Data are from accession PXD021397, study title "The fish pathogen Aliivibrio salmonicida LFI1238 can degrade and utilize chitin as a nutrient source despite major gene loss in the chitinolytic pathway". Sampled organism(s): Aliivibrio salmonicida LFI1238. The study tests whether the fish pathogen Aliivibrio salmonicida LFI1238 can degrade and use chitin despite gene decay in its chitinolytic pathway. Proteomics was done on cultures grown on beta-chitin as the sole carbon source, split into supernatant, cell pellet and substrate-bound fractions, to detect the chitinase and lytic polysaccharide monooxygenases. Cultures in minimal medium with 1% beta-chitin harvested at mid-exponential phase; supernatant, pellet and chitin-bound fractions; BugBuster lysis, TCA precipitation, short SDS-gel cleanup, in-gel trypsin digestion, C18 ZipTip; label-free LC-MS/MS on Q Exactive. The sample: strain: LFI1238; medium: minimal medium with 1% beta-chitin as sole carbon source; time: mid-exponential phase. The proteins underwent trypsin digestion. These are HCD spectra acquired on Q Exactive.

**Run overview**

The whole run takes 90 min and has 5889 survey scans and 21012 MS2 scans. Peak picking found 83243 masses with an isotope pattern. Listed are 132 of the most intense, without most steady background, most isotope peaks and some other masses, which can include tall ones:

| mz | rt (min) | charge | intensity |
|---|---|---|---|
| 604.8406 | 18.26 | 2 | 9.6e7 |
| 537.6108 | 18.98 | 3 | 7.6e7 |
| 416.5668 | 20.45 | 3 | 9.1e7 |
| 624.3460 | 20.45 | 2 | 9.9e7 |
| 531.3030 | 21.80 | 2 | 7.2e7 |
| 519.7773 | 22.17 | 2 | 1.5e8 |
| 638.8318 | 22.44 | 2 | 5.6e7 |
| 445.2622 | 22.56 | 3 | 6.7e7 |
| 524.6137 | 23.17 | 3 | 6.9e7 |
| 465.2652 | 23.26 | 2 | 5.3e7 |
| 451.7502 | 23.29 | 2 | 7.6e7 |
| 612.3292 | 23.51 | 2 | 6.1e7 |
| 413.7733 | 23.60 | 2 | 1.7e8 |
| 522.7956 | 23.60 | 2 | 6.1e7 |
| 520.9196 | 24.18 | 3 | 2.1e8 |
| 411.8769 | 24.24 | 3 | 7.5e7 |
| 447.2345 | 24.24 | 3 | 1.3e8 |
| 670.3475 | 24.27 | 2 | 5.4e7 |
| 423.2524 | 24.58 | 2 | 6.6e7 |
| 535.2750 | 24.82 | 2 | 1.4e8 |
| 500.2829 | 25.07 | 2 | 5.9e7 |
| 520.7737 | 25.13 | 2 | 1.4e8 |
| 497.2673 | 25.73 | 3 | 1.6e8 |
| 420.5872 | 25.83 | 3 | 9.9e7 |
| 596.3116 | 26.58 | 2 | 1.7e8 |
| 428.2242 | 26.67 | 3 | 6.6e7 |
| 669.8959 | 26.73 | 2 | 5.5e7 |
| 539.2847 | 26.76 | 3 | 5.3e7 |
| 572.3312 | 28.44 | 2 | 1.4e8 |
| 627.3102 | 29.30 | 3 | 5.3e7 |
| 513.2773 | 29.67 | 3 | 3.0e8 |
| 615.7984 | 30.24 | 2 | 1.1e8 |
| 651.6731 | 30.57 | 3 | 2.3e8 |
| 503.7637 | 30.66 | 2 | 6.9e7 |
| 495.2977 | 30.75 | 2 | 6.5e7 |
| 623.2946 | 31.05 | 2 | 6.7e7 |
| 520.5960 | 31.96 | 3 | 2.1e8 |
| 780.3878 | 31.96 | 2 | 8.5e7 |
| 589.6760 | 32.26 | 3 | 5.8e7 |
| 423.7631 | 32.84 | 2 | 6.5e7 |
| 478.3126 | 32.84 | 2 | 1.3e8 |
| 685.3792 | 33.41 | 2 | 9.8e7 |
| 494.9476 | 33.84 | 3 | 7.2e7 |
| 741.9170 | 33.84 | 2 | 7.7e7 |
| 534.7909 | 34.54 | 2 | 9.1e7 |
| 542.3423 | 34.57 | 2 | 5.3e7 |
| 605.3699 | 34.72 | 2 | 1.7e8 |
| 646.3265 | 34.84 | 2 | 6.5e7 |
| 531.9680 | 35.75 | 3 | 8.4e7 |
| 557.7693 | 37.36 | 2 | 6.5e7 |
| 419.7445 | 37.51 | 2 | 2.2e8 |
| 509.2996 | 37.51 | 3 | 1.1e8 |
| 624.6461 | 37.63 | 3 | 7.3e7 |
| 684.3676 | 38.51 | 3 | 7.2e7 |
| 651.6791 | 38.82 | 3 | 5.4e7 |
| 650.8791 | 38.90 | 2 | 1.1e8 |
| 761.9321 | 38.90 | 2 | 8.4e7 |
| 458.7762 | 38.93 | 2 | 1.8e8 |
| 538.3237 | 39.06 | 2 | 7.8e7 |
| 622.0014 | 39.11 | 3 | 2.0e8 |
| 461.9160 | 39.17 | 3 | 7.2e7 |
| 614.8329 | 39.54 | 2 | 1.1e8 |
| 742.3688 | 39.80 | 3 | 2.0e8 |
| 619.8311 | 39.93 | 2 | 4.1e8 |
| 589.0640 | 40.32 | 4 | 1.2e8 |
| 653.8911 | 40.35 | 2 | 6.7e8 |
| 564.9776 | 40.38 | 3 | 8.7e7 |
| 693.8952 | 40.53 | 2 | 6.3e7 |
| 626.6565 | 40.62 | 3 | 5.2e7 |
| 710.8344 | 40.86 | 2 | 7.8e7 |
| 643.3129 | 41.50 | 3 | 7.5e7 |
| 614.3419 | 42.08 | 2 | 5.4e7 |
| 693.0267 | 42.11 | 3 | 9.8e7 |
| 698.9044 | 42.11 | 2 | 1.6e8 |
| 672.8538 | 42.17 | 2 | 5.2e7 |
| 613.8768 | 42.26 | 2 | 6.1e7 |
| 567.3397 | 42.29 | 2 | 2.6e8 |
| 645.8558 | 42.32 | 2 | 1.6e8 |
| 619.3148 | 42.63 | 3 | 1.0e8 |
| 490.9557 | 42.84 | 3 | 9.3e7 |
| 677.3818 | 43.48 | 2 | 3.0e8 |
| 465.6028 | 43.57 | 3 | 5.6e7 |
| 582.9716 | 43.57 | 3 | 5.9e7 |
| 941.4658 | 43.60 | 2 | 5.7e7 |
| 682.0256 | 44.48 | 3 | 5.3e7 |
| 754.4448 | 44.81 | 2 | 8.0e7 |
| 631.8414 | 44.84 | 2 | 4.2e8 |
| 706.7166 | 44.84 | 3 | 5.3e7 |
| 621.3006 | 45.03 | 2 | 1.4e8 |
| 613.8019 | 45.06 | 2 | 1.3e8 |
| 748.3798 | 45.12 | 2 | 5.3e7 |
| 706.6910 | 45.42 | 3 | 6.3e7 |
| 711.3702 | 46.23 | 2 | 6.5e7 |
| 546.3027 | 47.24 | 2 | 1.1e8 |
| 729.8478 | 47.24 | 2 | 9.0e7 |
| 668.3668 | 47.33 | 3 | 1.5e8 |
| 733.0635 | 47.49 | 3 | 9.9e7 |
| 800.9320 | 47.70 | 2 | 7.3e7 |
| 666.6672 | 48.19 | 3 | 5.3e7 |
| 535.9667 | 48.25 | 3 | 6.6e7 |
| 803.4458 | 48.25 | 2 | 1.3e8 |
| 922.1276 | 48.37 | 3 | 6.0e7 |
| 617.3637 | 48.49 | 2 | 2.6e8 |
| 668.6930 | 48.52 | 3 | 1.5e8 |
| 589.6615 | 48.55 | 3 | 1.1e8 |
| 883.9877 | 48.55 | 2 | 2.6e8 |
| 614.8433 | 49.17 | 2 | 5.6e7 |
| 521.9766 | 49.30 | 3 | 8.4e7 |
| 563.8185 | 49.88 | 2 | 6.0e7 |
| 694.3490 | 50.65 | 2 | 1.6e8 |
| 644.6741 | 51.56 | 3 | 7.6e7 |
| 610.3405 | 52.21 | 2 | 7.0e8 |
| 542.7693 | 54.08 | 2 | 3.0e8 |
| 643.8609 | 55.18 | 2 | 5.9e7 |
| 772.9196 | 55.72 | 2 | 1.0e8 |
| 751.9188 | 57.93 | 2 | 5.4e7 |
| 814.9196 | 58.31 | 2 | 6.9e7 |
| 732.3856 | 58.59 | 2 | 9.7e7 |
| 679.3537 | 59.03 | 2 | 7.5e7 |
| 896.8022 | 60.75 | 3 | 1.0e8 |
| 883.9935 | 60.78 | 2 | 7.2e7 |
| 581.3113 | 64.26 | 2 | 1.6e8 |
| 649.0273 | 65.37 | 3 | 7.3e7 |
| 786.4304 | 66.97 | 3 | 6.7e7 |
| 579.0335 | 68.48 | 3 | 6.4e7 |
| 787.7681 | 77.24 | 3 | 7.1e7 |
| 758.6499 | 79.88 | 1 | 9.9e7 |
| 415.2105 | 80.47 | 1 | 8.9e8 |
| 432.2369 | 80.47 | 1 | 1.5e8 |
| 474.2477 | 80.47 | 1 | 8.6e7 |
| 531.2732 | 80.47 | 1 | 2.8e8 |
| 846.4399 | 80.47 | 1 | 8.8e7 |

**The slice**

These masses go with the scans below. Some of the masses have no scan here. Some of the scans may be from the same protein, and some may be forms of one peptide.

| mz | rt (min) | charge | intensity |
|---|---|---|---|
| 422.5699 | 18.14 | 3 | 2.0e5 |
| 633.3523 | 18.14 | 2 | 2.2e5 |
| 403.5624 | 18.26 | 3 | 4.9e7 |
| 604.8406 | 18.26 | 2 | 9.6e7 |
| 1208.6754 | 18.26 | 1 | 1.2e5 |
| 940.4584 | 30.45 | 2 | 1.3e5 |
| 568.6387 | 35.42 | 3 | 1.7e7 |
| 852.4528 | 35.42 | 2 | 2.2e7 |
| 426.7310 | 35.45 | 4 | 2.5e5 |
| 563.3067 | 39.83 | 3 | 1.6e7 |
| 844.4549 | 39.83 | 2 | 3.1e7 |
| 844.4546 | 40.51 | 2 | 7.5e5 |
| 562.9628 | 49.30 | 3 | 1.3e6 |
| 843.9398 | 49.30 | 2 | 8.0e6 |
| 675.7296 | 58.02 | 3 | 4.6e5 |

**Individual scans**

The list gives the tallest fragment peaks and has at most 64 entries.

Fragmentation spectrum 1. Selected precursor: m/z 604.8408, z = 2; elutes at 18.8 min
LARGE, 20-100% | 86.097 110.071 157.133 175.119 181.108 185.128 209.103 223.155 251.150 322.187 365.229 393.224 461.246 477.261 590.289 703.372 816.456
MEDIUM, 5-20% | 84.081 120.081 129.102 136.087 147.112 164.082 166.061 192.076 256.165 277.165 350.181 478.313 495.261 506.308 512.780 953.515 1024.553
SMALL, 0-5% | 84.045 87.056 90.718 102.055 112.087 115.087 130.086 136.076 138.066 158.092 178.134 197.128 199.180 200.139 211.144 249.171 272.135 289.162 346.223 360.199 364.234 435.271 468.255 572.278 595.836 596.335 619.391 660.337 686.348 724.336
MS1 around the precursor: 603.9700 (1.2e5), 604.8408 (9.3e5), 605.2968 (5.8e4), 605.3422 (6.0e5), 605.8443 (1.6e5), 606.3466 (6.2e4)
Leading candidate: AIAHLIETANR
Estimated confidence: 0.99
Protein: Exported protein (VSAL_I2192, B6EIK7)
Ions assigned:
y1+ 175.119
y2+ 289.162
y3+ 360.199
y4+ 461.246
y5+ 590.289
y6+ 703.372
y7+ 816.456
y8+ 953.515
y8++ 477.261
y9+ 1024.553
y9++ 512.780
b2+ 185.128
b3+ 256.165
b4+ 393.224
b5+ 506.308
b6+ 619.391
y1-NH3+ 158.092
y2-NH3+ 272.135
y5-H2O+ 572.278
y6-NH3+ 686.348
y8-H2O++ 468.255
a2+ 157.133
a4+ 365.229
a5+ 478.313
p-H2O++ 595.836
AH-CO internal 181.108
AH internal 209.103
HL-CO internal 223.155
HL internal 251.150
IAH internal 322.187
HLI internal 364.234
IAHL internal 435.271
E-H2O immonium 84.045
L/I immonium 86.097
N immonium 87.056
E immonium 102.055
H immonium 110.071
R-NH3 immonium 112.087
p-H2O++ iso1 596.335

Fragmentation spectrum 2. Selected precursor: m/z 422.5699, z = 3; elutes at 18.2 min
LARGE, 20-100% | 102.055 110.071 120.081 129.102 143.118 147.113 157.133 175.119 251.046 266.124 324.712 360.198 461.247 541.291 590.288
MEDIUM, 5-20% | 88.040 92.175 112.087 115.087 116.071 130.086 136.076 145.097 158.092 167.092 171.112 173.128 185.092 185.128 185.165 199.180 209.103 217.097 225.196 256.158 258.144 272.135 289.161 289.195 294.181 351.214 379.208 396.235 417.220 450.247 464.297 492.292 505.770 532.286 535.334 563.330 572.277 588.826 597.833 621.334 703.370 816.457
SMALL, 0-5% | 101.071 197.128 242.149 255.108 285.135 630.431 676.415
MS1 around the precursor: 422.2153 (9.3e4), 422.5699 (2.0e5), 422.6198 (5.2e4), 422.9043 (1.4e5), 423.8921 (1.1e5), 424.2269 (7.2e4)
Relative to scan 1, the neutral mass is about 57.02 Da heavier. Recurring here: scan 1's b2+, y1+, y2+, y3+, y4+, y5+, y6+ and y7+. Moved by the same mass, divided by the ion's charge: scan 1's b4+ to 450.247, b5+ to 563.330, b6+ to 676.415, y8++ to 505.770, y9++ to 541.291.
Leading candidate: AIAH[Carbamidomethyl]LIETANR
Estimated confidence: 0.90
Protein: Exported protein (VSAL_I2192, B6EIK7)
Ions assigned:
y1+ 175.119
y2+ 289.161
y3+ 360.198
y4+ 461.247
y5+ 590.288
y6+ 703.370
y7+ 816.457
y8++ 505.770
y9++ 541.291
y10++ 597.833
b2+ 185.128
b4+ 450.247
b5+ 563.330
b6+ 676.415
y1-NH3+ 158.092
y2-NH3+ 272.135
y5-H2O+ 572.277
y9-H2O++ 532.286
y10-H2O++ 588.826
a2+ 157.133
a5+ 535.334
AH[Carbamidomethyl] internal 266.124
IAH[Carbamidomethyl] internal 379.208
IAH[Carbamidomethyl]L internal 492.292
E immonium 102.055
H immonium 110.071
R-NH3 immonium 112.087

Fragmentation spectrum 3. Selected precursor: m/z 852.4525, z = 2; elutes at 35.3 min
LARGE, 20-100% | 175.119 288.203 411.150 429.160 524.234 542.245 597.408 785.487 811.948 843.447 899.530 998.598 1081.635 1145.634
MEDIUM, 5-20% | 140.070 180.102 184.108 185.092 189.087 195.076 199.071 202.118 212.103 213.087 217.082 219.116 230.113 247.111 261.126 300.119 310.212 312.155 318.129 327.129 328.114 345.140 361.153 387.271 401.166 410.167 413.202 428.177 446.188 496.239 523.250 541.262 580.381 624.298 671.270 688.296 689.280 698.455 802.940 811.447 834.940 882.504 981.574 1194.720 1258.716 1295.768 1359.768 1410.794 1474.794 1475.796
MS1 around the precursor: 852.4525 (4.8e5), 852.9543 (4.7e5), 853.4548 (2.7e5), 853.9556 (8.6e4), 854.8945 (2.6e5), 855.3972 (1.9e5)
Leading candidate: QTDTLM[Oxidation]VNSTPIVIR
Estimated confidence: 0.99
Protein: Exported protein (VSAL_I2192, B6EIK7)
Ions assigned:
y1+ 175.119
y2+ 288.203
y3+ 387.271
y5+ 597.408
y6+ 698.455
y7+ 785.487
y8+ 899.530
y9+ 998.598
y10+ 1145.634
y11+ 1258.716
y12+ 1359.768
y13+ 1474.794
b2+ 230.113
b3+ 345.140
b4+ 446.188
y5-NH3+ 580.381
y8-NH3+ 882.504
y9-NH3+ 981.574
y10-CH4SO+ 1081.635
y11-CH4SO+ 1194.720
y12-CH4SO+ 1295.768
y13-CH4SO+ 1410.794
b2-H2O+ 212.103
b2-NH3+ 213.087
b3-H2O+ 327.129
b3-NH3+ 328.114
b4-H2O+ 428.177
b4-NH3+ 429.160
b5-H2O+ 541.262
b5-NH3+ 542.245
b6-H2O+ 688.296
b6-NH3+ 689.280
a2+ 202.118
p-H2O++ 843.447
ST internal 189.087
TD-H2O internal 199.071
TD internal 217.082
M[Oxidation]V-CO internal 219.116
M[Oxidation]V internal 247.111
LM[Oxidation] internal 261.126
TDT-H2O internal 300.119
PIV internal 310.212
TDT internal 318.129
M[Oxidation]VN internal 361.153
y13+ iso1 1475.796

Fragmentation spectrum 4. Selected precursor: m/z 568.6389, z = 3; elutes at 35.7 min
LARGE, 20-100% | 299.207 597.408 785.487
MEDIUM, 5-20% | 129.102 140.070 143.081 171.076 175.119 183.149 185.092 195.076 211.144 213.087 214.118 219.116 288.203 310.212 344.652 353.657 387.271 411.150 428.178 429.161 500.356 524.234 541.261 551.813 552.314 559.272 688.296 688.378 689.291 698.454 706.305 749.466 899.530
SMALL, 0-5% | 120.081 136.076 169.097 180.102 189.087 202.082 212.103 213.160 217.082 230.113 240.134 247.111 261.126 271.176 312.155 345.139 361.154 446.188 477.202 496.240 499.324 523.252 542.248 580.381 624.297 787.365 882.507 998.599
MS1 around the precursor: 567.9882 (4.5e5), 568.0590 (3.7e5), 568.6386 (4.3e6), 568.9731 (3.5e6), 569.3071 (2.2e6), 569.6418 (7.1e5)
The same neutral mass as scan 3, at another charge and at about the same time. The peaks in common include that scan's y1+, y2+, y3+, y5+, y6+, y7+, y8+ and y9+.
Leading candidate: QTDTLM[Oxidation]VNSTPIVIR
Estimated confidence: 0.99
Protein: Exported protein (VSAL_I2192, B6EIK7)
Ions assigned:
y1+ 175.119
y2+ 288.203
y3+ 387.271
y4+ 500.356
y5+ 597.408
y5++ 299.207
y6+ 698.454
y7+ 785.487
y8+ 899.530
y9+ 998.599
b2+ 230.113
b3+ 345.139
b4+ 446.188
b5+ 559.272
b6+ 706.305
y2-NH3+ 271.176
y5-NH3+ 580.381
y8-NH3+ 882.507
b2-H2O+ 212.103
b2-NH3+ 213.087
b4-H2O+ 428.178
b4-NH3+ 429.161
b5-H2O+ 541.261
b5-NH3+ 542.248
b6-H2O+ 688.296
b7-H2O+ 787.365
ST-H2O internal 171.076
PI-CO internal 183.149
ST internal 189.087
NS internal 202.082
PI internal 211.144
IV internal 213.160
VN internal 214.118
TD internal 217.082
M[Oxidation]V-CO internal 219.116
M[Oxidation]V internal 247.111
LM[Oxidation] internal 261.126
PIV internal 310.212
M[Oxidation]VN internal 361.154
DTLM[Oxidation] internal 477.202

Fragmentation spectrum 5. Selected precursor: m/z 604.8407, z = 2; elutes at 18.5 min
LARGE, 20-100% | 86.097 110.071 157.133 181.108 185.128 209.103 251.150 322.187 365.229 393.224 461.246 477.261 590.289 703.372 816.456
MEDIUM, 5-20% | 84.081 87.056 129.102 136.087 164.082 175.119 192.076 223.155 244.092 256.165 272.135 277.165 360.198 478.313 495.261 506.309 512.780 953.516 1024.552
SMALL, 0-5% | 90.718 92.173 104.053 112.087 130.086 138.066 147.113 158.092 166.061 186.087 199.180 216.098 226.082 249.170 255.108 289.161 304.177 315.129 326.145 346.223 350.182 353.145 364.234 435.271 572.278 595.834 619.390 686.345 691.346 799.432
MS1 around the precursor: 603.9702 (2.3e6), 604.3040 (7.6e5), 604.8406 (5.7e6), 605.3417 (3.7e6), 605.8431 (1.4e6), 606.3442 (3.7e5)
Same precursor as scan 1 and at about the same time. Recurring here: that scan's y4+, y5+, y6+, y7+, y8+, y8++, y9+ and y9++.
Leading candidate: AIAHLIETANR
Estimated confidence: 0.99
Protein: Exported protein (VSAL_I2192, B6EIK7)
Ions assigned:
y1+ 175.119
y2+ 289.161
y3+ 360.198
y4+ 461.246
y5+ 590.289
y6+ 703.372
y7+ 816.456
y8+ 953.516
y8++ 477.261
y9+ 1024.552
y9++ 512.780
b2+ 185.128
b3+ 256.165
b4+ 393.224
b5+ 506.309
b6+ 619.390
y1-NH3+ 158.092
y2-NH3+ 272.135
y5-H2O+ 572.278
y6-NH3+ 686.345
y7-NH3+ 799.432
a2+ 157.133
a4+ 365.229
a5+ 478.313
p-H2O++ 595.834
AH-CO internal 181.108
AN internal 186.087
AH internal 209.103
HL-CO internal 223.155
HL internal 251.150
IAH internal 322.187
HLI internal 364.234
IAHL internal 435.271
L/I immonium 86.097
N immonium 87.056
H immonium 110.071
R-NH3 immonium 112.087

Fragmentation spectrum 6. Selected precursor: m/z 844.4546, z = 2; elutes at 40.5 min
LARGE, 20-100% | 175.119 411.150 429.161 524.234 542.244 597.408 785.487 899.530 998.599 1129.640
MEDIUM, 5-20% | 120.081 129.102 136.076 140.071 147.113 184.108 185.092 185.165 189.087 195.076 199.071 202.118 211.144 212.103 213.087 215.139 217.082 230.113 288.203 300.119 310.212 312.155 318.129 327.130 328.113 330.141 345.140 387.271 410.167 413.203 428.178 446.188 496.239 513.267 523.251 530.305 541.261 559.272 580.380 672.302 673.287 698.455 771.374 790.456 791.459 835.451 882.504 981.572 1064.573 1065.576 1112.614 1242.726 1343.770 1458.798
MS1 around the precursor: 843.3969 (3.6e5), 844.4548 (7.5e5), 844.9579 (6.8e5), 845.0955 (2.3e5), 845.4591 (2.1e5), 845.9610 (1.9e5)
Relative to scan 3, the neutral mass is about 16.00 Da lighter. Shared peaks include scan 3's y1+, y2+, y3+, y5+, y6+, y7+, y8+ and y9+. Moved by the same mass: scan 3's y10+ to 1129.640, y11+ to 1242.726, y12+ to 1343.770, y13+ to 1458.798.
Leading candidate: QTDTLMVNSTPIVIR
Estimated confidence: 0.99
Protein: Exported protein (VSAL_I2192, B6EIK7)
Ions assigned:
y1+ 175.119
y2+ 288.203
y3+ 387.271
y5+ 597.408
y6+ 698.455
y7+ 785.487
y8+ 899.530
y9+ 998.599
y10+ 1129.640
y11+ 1242.726
y12+ 1343.770
y13+ 1458.798
b2+ 230.113
b3+ 345.140
b4+ 446.188
b5+ 559.272
y5-NH3+ 580.380
y8-NH3+ 882.504
y9-NH3+ 981.572
y10-NH3+ 1112.614
b2-H2O+ 212.103
b2-NH3+ 213.087
b3-H2O+ 327.130
b3-NH3+ 328.113
b4-H2O+ 428.178
b4-NH3+ 429.161
b5-H2O+ 541.261
b5-NH3+ 542.244
b6-H2O+ 672.302
b6-NH3+ 673.287
b7-H2O+ 771.374
a2+ 202.118
p-H2O++ 835.451
ST internal 189.087
TD-H2O internal 199.071
PI internal 211.144
TL internal 215.139
TD internal 217.082
TDT-H2O internal 300.119
PIV internal 310.212
TDT internal 318.129

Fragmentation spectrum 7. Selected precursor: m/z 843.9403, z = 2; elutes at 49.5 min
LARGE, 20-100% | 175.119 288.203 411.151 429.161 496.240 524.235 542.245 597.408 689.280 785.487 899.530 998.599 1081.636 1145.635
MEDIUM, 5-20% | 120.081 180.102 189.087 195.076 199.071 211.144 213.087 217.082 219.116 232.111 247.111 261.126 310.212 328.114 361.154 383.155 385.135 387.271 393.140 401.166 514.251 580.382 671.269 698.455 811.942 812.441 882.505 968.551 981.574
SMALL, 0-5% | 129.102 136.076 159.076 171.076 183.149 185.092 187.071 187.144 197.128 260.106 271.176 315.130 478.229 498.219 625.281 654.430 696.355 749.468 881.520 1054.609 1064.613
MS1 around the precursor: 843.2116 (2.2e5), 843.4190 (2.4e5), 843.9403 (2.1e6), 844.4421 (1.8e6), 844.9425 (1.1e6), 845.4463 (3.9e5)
Against scan 3, the neutral mass is about 17.02 Da lighter. Shared peaks include scan 3's y2+, y3+, y5+, y6+, y7+, y8+, y9+ and y10+. Moved by the same mass: scan 3's b2+ to 213.087, b3+ to 328.114, b4+ to 429.161.
Leading candidate: [Gln->pyro-Glu]-QTDTLM[Oxidation]VNSTPIVIR
Estimated confidence: 0.99
Protein: Exported protein (VSAL_I2192, B6EIK7)
Ions assigned:
y1+ 175.119
y2+ 288.203
y3+ 387.271
y5+ 597.408
y6+ 698.455
y7+ 785.487
y8+ 899.530
y9+ 998.599
y10+ 1145.635
b2+ 213.087
b3+ 328.114
b4+ 429.161
b5+ 542.245
b6+ 689.280
y2-NH3+ 271.176
y5-NH3+ 580.382
y8-H2O+ 881.520
y8-NH3+ 882.505
y9-NH3+ 981.574
y10-CH4SO+ 1081.636
b2-H2O+ 195.076
b4-H2O+ 411.151
b5-H2O+ 524.235
b6-CH4SO+ 625.281
b6-H2O+ 671.269
a2+ 185.092
a4+ 401.166
a5+ 514.251
p-CH4SO++ 811.942
ST-H2O internal 171.076
PI-CO internal 183.149
ST internal 189.087
TD-H2O internal 199.071
PI internal 211.144
TD internal 217.082
M[Oxidation]V-CO internal 219.116
M[Oxidation]V internal 247.111
LM[Oxidation] internal 261.126
PIV internal 310.212
M[Oxidation]VN internal 361.154
p-CH4SO++ iso1 812.441

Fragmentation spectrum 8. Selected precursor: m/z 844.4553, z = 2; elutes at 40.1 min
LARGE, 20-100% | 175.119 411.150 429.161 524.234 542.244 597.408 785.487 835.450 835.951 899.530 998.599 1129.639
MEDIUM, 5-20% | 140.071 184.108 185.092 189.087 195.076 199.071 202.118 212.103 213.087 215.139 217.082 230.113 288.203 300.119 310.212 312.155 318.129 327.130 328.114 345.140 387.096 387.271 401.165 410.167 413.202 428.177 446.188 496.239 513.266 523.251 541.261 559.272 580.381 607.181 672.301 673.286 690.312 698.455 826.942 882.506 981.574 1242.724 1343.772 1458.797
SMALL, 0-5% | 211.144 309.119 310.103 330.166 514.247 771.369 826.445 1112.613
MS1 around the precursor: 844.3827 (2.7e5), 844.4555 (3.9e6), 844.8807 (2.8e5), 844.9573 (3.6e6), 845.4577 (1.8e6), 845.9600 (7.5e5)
Same precursor as scan 6 and at about the same time. Recurring here: scan 6's y6+, y7+, y8+, y9+, y10+, y11+, y12+ and y13+.
Leading candidate: QTDTLMVNSTPIVIR
Estimated confidence: 0.99
Protein: Exported protein (VSAL_I2192, B6EIK7)
Ions assigned:
y1+ 175.119
y2+ 288.203
y3+ 387.271
y5+ 597.408
y6+ 698.455
y7+ 785.487
y8+ 899.530
y9+ 998.599
y10+ 1129.639
y11+ 1242.724
y12+ 1343.772
y13+ 1458.797
b2+ 230.113
b3+ 345.140
b4+ 446.188
b5+ 559.272
b6+ 690.312
y5-NH3+ 580.381
y8-NH3+ 882.506
y9-NH3+ 981.574
y10-NH3+ 1112.613
b2-H2O+ 212.103
b2-NH3+ 213.087
b3-H2O+ 327.130
b3-NH3+ 328.114
b4-H2O+ 428.177
b4-NH3+ 429.161
b5-H2O+ 541.261
b5-NH3+ 542.244
b6-H2O+ 672.301
b6-NH3+ 673.286
b7-H2O+ 771.369
a2+ 202.118
p-H2O++ 835.450
ST internal 189.087
TD-H2O internal 199.071
PI internal 211.144
TL internal 215.139
TD internal 217.082
TDT-H2O internal 300.119
PIV internal 310.212
DTL-H2O internal 312.155
TDT internal 318.129
DTL internal 330.166
p-H2O++ iso1 835.951

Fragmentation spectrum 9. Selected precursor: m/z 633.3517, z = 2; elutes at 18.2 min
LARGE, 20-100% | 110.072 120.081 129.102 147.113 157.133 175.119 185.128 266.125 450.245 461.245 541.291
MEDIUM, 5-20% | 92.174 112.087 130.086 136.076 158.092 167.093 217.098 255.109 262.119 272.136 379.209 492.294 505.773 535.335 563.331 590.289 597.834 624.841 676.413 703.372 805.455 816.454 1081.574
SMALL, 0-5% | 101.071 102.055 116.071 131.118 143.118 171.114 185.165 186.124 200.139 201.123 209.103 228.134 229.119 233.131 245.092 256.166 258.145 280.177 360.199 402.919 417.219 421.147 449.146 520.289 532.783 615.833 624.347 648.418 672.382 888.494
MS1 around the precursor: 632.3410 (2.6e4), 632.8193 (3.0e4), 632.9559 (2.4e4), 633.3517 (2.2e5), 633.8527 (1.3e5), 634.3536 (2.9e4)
The same neutral mass as scan 2, at another charge and at about the same time. Shared peaks include scan 2's y3+, y4+, y5+, y6+, y7+, y8++, y9++ and y10++.
Leading candidate: AIAH[Carbamidomethyl]LIETANR
Estimated confidence: 0.90
Protein: Exported protein (VSAL_I2192, B6EIK7)
Ions assigned:
y1+ 175.119
y3+ 360.199
y4+ 461.245
y5+ 590.289
y6+ 703.372
y7+ 816.454
y8++ 505.773
y9+ 1081.574
y9++ 541.291
y10++ 597.834
b2+ 185.128
b3+ 256.166
b4+ 450.245
b5+ 563.331
b6+ 676.413
b7+ 805.455
y1-NH3+ 158.092
y2-NH3+ 272.136
y9-NH3++ 532.783
b8-H2O+ 888.494
a2+ 157.133
a5+ 535.335
a6+ 648.418
p-H2O++ 624.347
p-NH3++ 624.841
AH[Carbamidomethyl] internal 266.125
IAH[Carbamidomethyl] internal 379.209
IAH[Carbamidomethyl]L internal 492.294
E immonium 102.055
H immonium 110.072
R-NH3 immonium 112.087

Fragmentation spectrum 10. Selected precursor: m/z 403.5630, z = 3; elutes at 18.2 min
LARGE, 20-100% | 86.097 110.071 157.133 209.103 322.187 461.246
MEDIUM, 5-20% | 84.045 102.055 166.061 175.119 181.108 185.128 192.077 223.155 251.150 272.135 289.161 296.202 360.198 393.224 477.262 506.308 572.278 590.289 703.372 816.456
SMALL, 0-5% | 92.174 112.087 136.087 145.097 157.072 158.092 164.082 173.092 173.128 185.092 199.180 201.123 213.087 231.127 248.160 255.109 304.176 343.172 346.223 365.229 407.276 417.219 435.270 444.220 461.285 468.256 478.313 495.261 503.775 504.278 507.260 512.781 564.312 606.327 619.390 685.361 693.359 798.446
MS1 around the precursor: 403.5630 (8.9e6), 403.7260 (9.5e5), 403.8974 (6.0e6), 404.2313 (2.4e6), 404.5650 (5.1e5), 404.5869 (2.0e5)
The same neutral mass as scan 1, in a different charge state. Shared peaks include that scan's y2+, y3+, y4+, y5+, y6+, y7+, y8++ and y9++.
Leading candidate: AIAHLIETANR
Estimated confidence: 0.99
Protein: Exported protein (VSAL_I2192, B6EIK7)
Ions assigned:
y1+ 175.119
y2+ 289.161
y3+ 360.198
y4+ 461.246
y4++ 231.127
y5+ 590.289
y6+ 703.372
y7+ 816.456
y8++ 477.262
y9++ 512.781
b2+ 185.128
b4+ 393.224
b5+ 506.308
b6+ 619.390
y1-NH3+ 158.092
y2-NH3+ 272.135
y3-NH3+ 343.172
y4-NH3+ 444.220
y5-H2O+ 572.278
y6-H2O+ 685.361
y7-H2O+ 798.446
y8-H2O++ 468.256
y9-H2O++ 503.775
a2+ 157.133
a4+ 365.229
a5+ 478.313
TA-CO internal 145.097
TA internal 173.092
AH-CO internal 181.108
AH internal 209.103
HL-CO internal 223.155
HL internal 251.150
IAH internal 322.187
IAHL internal 435.270
E-H2O immonium 84.045
L/I immonium 86.097
E immonium 102.055
H immonium 110.071
R-NH3 immonium 112.087
y9-H2O++ iso1 504.278

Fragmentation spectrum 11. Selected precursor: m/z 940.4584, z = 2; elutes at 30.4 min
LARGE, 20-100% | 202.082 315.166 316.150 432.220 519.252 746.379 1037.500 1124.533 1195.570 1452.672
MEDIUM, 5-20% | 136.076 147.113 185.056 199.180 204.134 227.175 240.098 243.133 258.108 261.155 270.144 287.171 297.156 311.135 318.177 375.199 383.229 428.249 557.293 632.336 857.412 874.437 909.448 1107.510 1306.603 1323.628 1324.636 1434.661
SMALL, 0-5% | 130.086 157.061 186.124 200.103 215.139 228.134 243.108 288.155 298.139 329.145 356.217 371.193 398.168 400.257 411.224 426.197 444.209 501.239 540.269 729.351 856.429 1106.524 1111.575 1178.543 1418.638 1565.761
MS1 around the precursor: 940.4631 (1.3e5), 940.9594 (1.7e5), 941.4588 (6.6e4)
Leading candidate: SNLIEQASYQNLSGGGGGK
Estimated confidence: 0.99
Protein: Exported protein (VSAL_I2192, B6EIK7)
Ions assigned:
y1+ 147.113
y2+ 204.134
y3+ 261.155
y4+ 318.177
y5+ 375.199
y6+ 432.220
y7+ 519.252
y8+ 632.336
y9+ 746.379
y10+ 874.437
y11+ 1037.500
y12+ 1124.533
y13+ 1195.570
y14+ 1323.628
y15+ 1452.672
y16+ 1565.761
b2+ 202.082
b3+ 315.166
b4+ 428.249
b5+ 557.293
y1-NH3+ 130.086
y2-H2O+ 186.124
y7-H2O+ 501.239
y9-NH3+ 729.351
y10-H2O+ 856.429
y10-NH3+ 857.412
y12-H2O+ 1106.524
y12-NH3+ 1107.510
y13-NH3+ 1178.543
y14-NH3+ 1306.603
y15-H2O+ 1434.661
b2-NH3+ 185.056
b3-H2O+ 297.156
b3-NH3+ 298.139
b4-NH3+ 411.224
b5-NH3+ 540.269
a3+ 287.171
a4+ 400.257
LI-CO internal 199.180
QA internal 200.103
IE-CO internal 215.139
LI internal 227.175
NL internal 228.134
EQ-H2O internal 240.098
QN internal 243.108
IE internal 243.133
EQ internal 258.108
EQA-H2O internal 311.135
EQA internal 329.145
LIE internal 356.217
IEQ internal 371.193
Y immonium 136.076
y14+ iso1 1324.636

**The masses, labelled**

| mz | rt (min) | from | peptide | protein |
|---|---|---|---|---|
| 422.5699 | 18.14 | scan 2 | AIAH[Carbamidomethyl]LIETANR | Exported protein (B6EIK7) |
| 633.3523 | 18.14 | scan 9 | AIAH[Carbamidomethyl]LIETANR | Exported protein (B6EIK7) |
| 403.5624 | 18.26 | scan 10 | AIAHLIETANR | Exported protein (B6EIK7) |
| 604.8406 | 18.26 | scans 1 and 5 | AIAHLIETANR | Exported protein (B6EIK7) |
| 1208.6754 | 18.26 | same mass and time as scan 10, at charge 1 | AIAHLIETANR | Exported protein (B6EIK7) |
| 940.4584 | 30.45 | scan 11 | SNLIEQASYQNLSGGGGGK | Exported protein (B6EIK7) |
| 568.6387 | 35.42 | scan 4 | QTDTLM[Oxidation]VNSTPIVIR | Exported protein (B6EIK7) |
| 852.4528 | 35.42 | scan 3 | QTDTLM[Oxidation]VNSTPIVIR | Exported protein (B6EIK7) |
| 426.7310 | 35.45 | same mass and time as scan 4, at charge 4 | QTDTLM[Oxidation]VNSTPIVIR | Exported protein (B6EIK7) |
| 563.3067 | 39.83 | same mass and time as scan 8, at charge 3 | QTDTLMVNSTPIVIR | Exported protein (B6EIK7) |
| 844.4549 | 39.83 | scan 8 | QTDTLMVNSTPIVIR | Exported protein (B6EIK7) |
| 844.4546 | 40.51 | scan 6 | QTDTLMVNSTPIVIR | Exported protein (B6EIK7) |
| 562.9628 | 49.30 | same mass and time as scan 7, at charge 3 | [Gln->pyro-Glu]-QTDTLM[Oxidation]VNSTPIVIR | Exported protein (B6EIK7) |
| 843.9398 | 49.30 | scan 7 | [Gln->pyro-Glu]-QTDTLM[Oxidation]VNSTPIVIR | Exported protein (B6EIK7) |
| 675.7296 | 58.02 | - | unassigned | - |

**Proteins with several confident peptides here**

- Scans 1, 2, 3, 4, 5, 6, 7, 8, 9, 10 and 11: 3 peptides of Exported protein (VSAL_I2192, B6EIK7). These scans cover residues 61-105 of its 328 residues.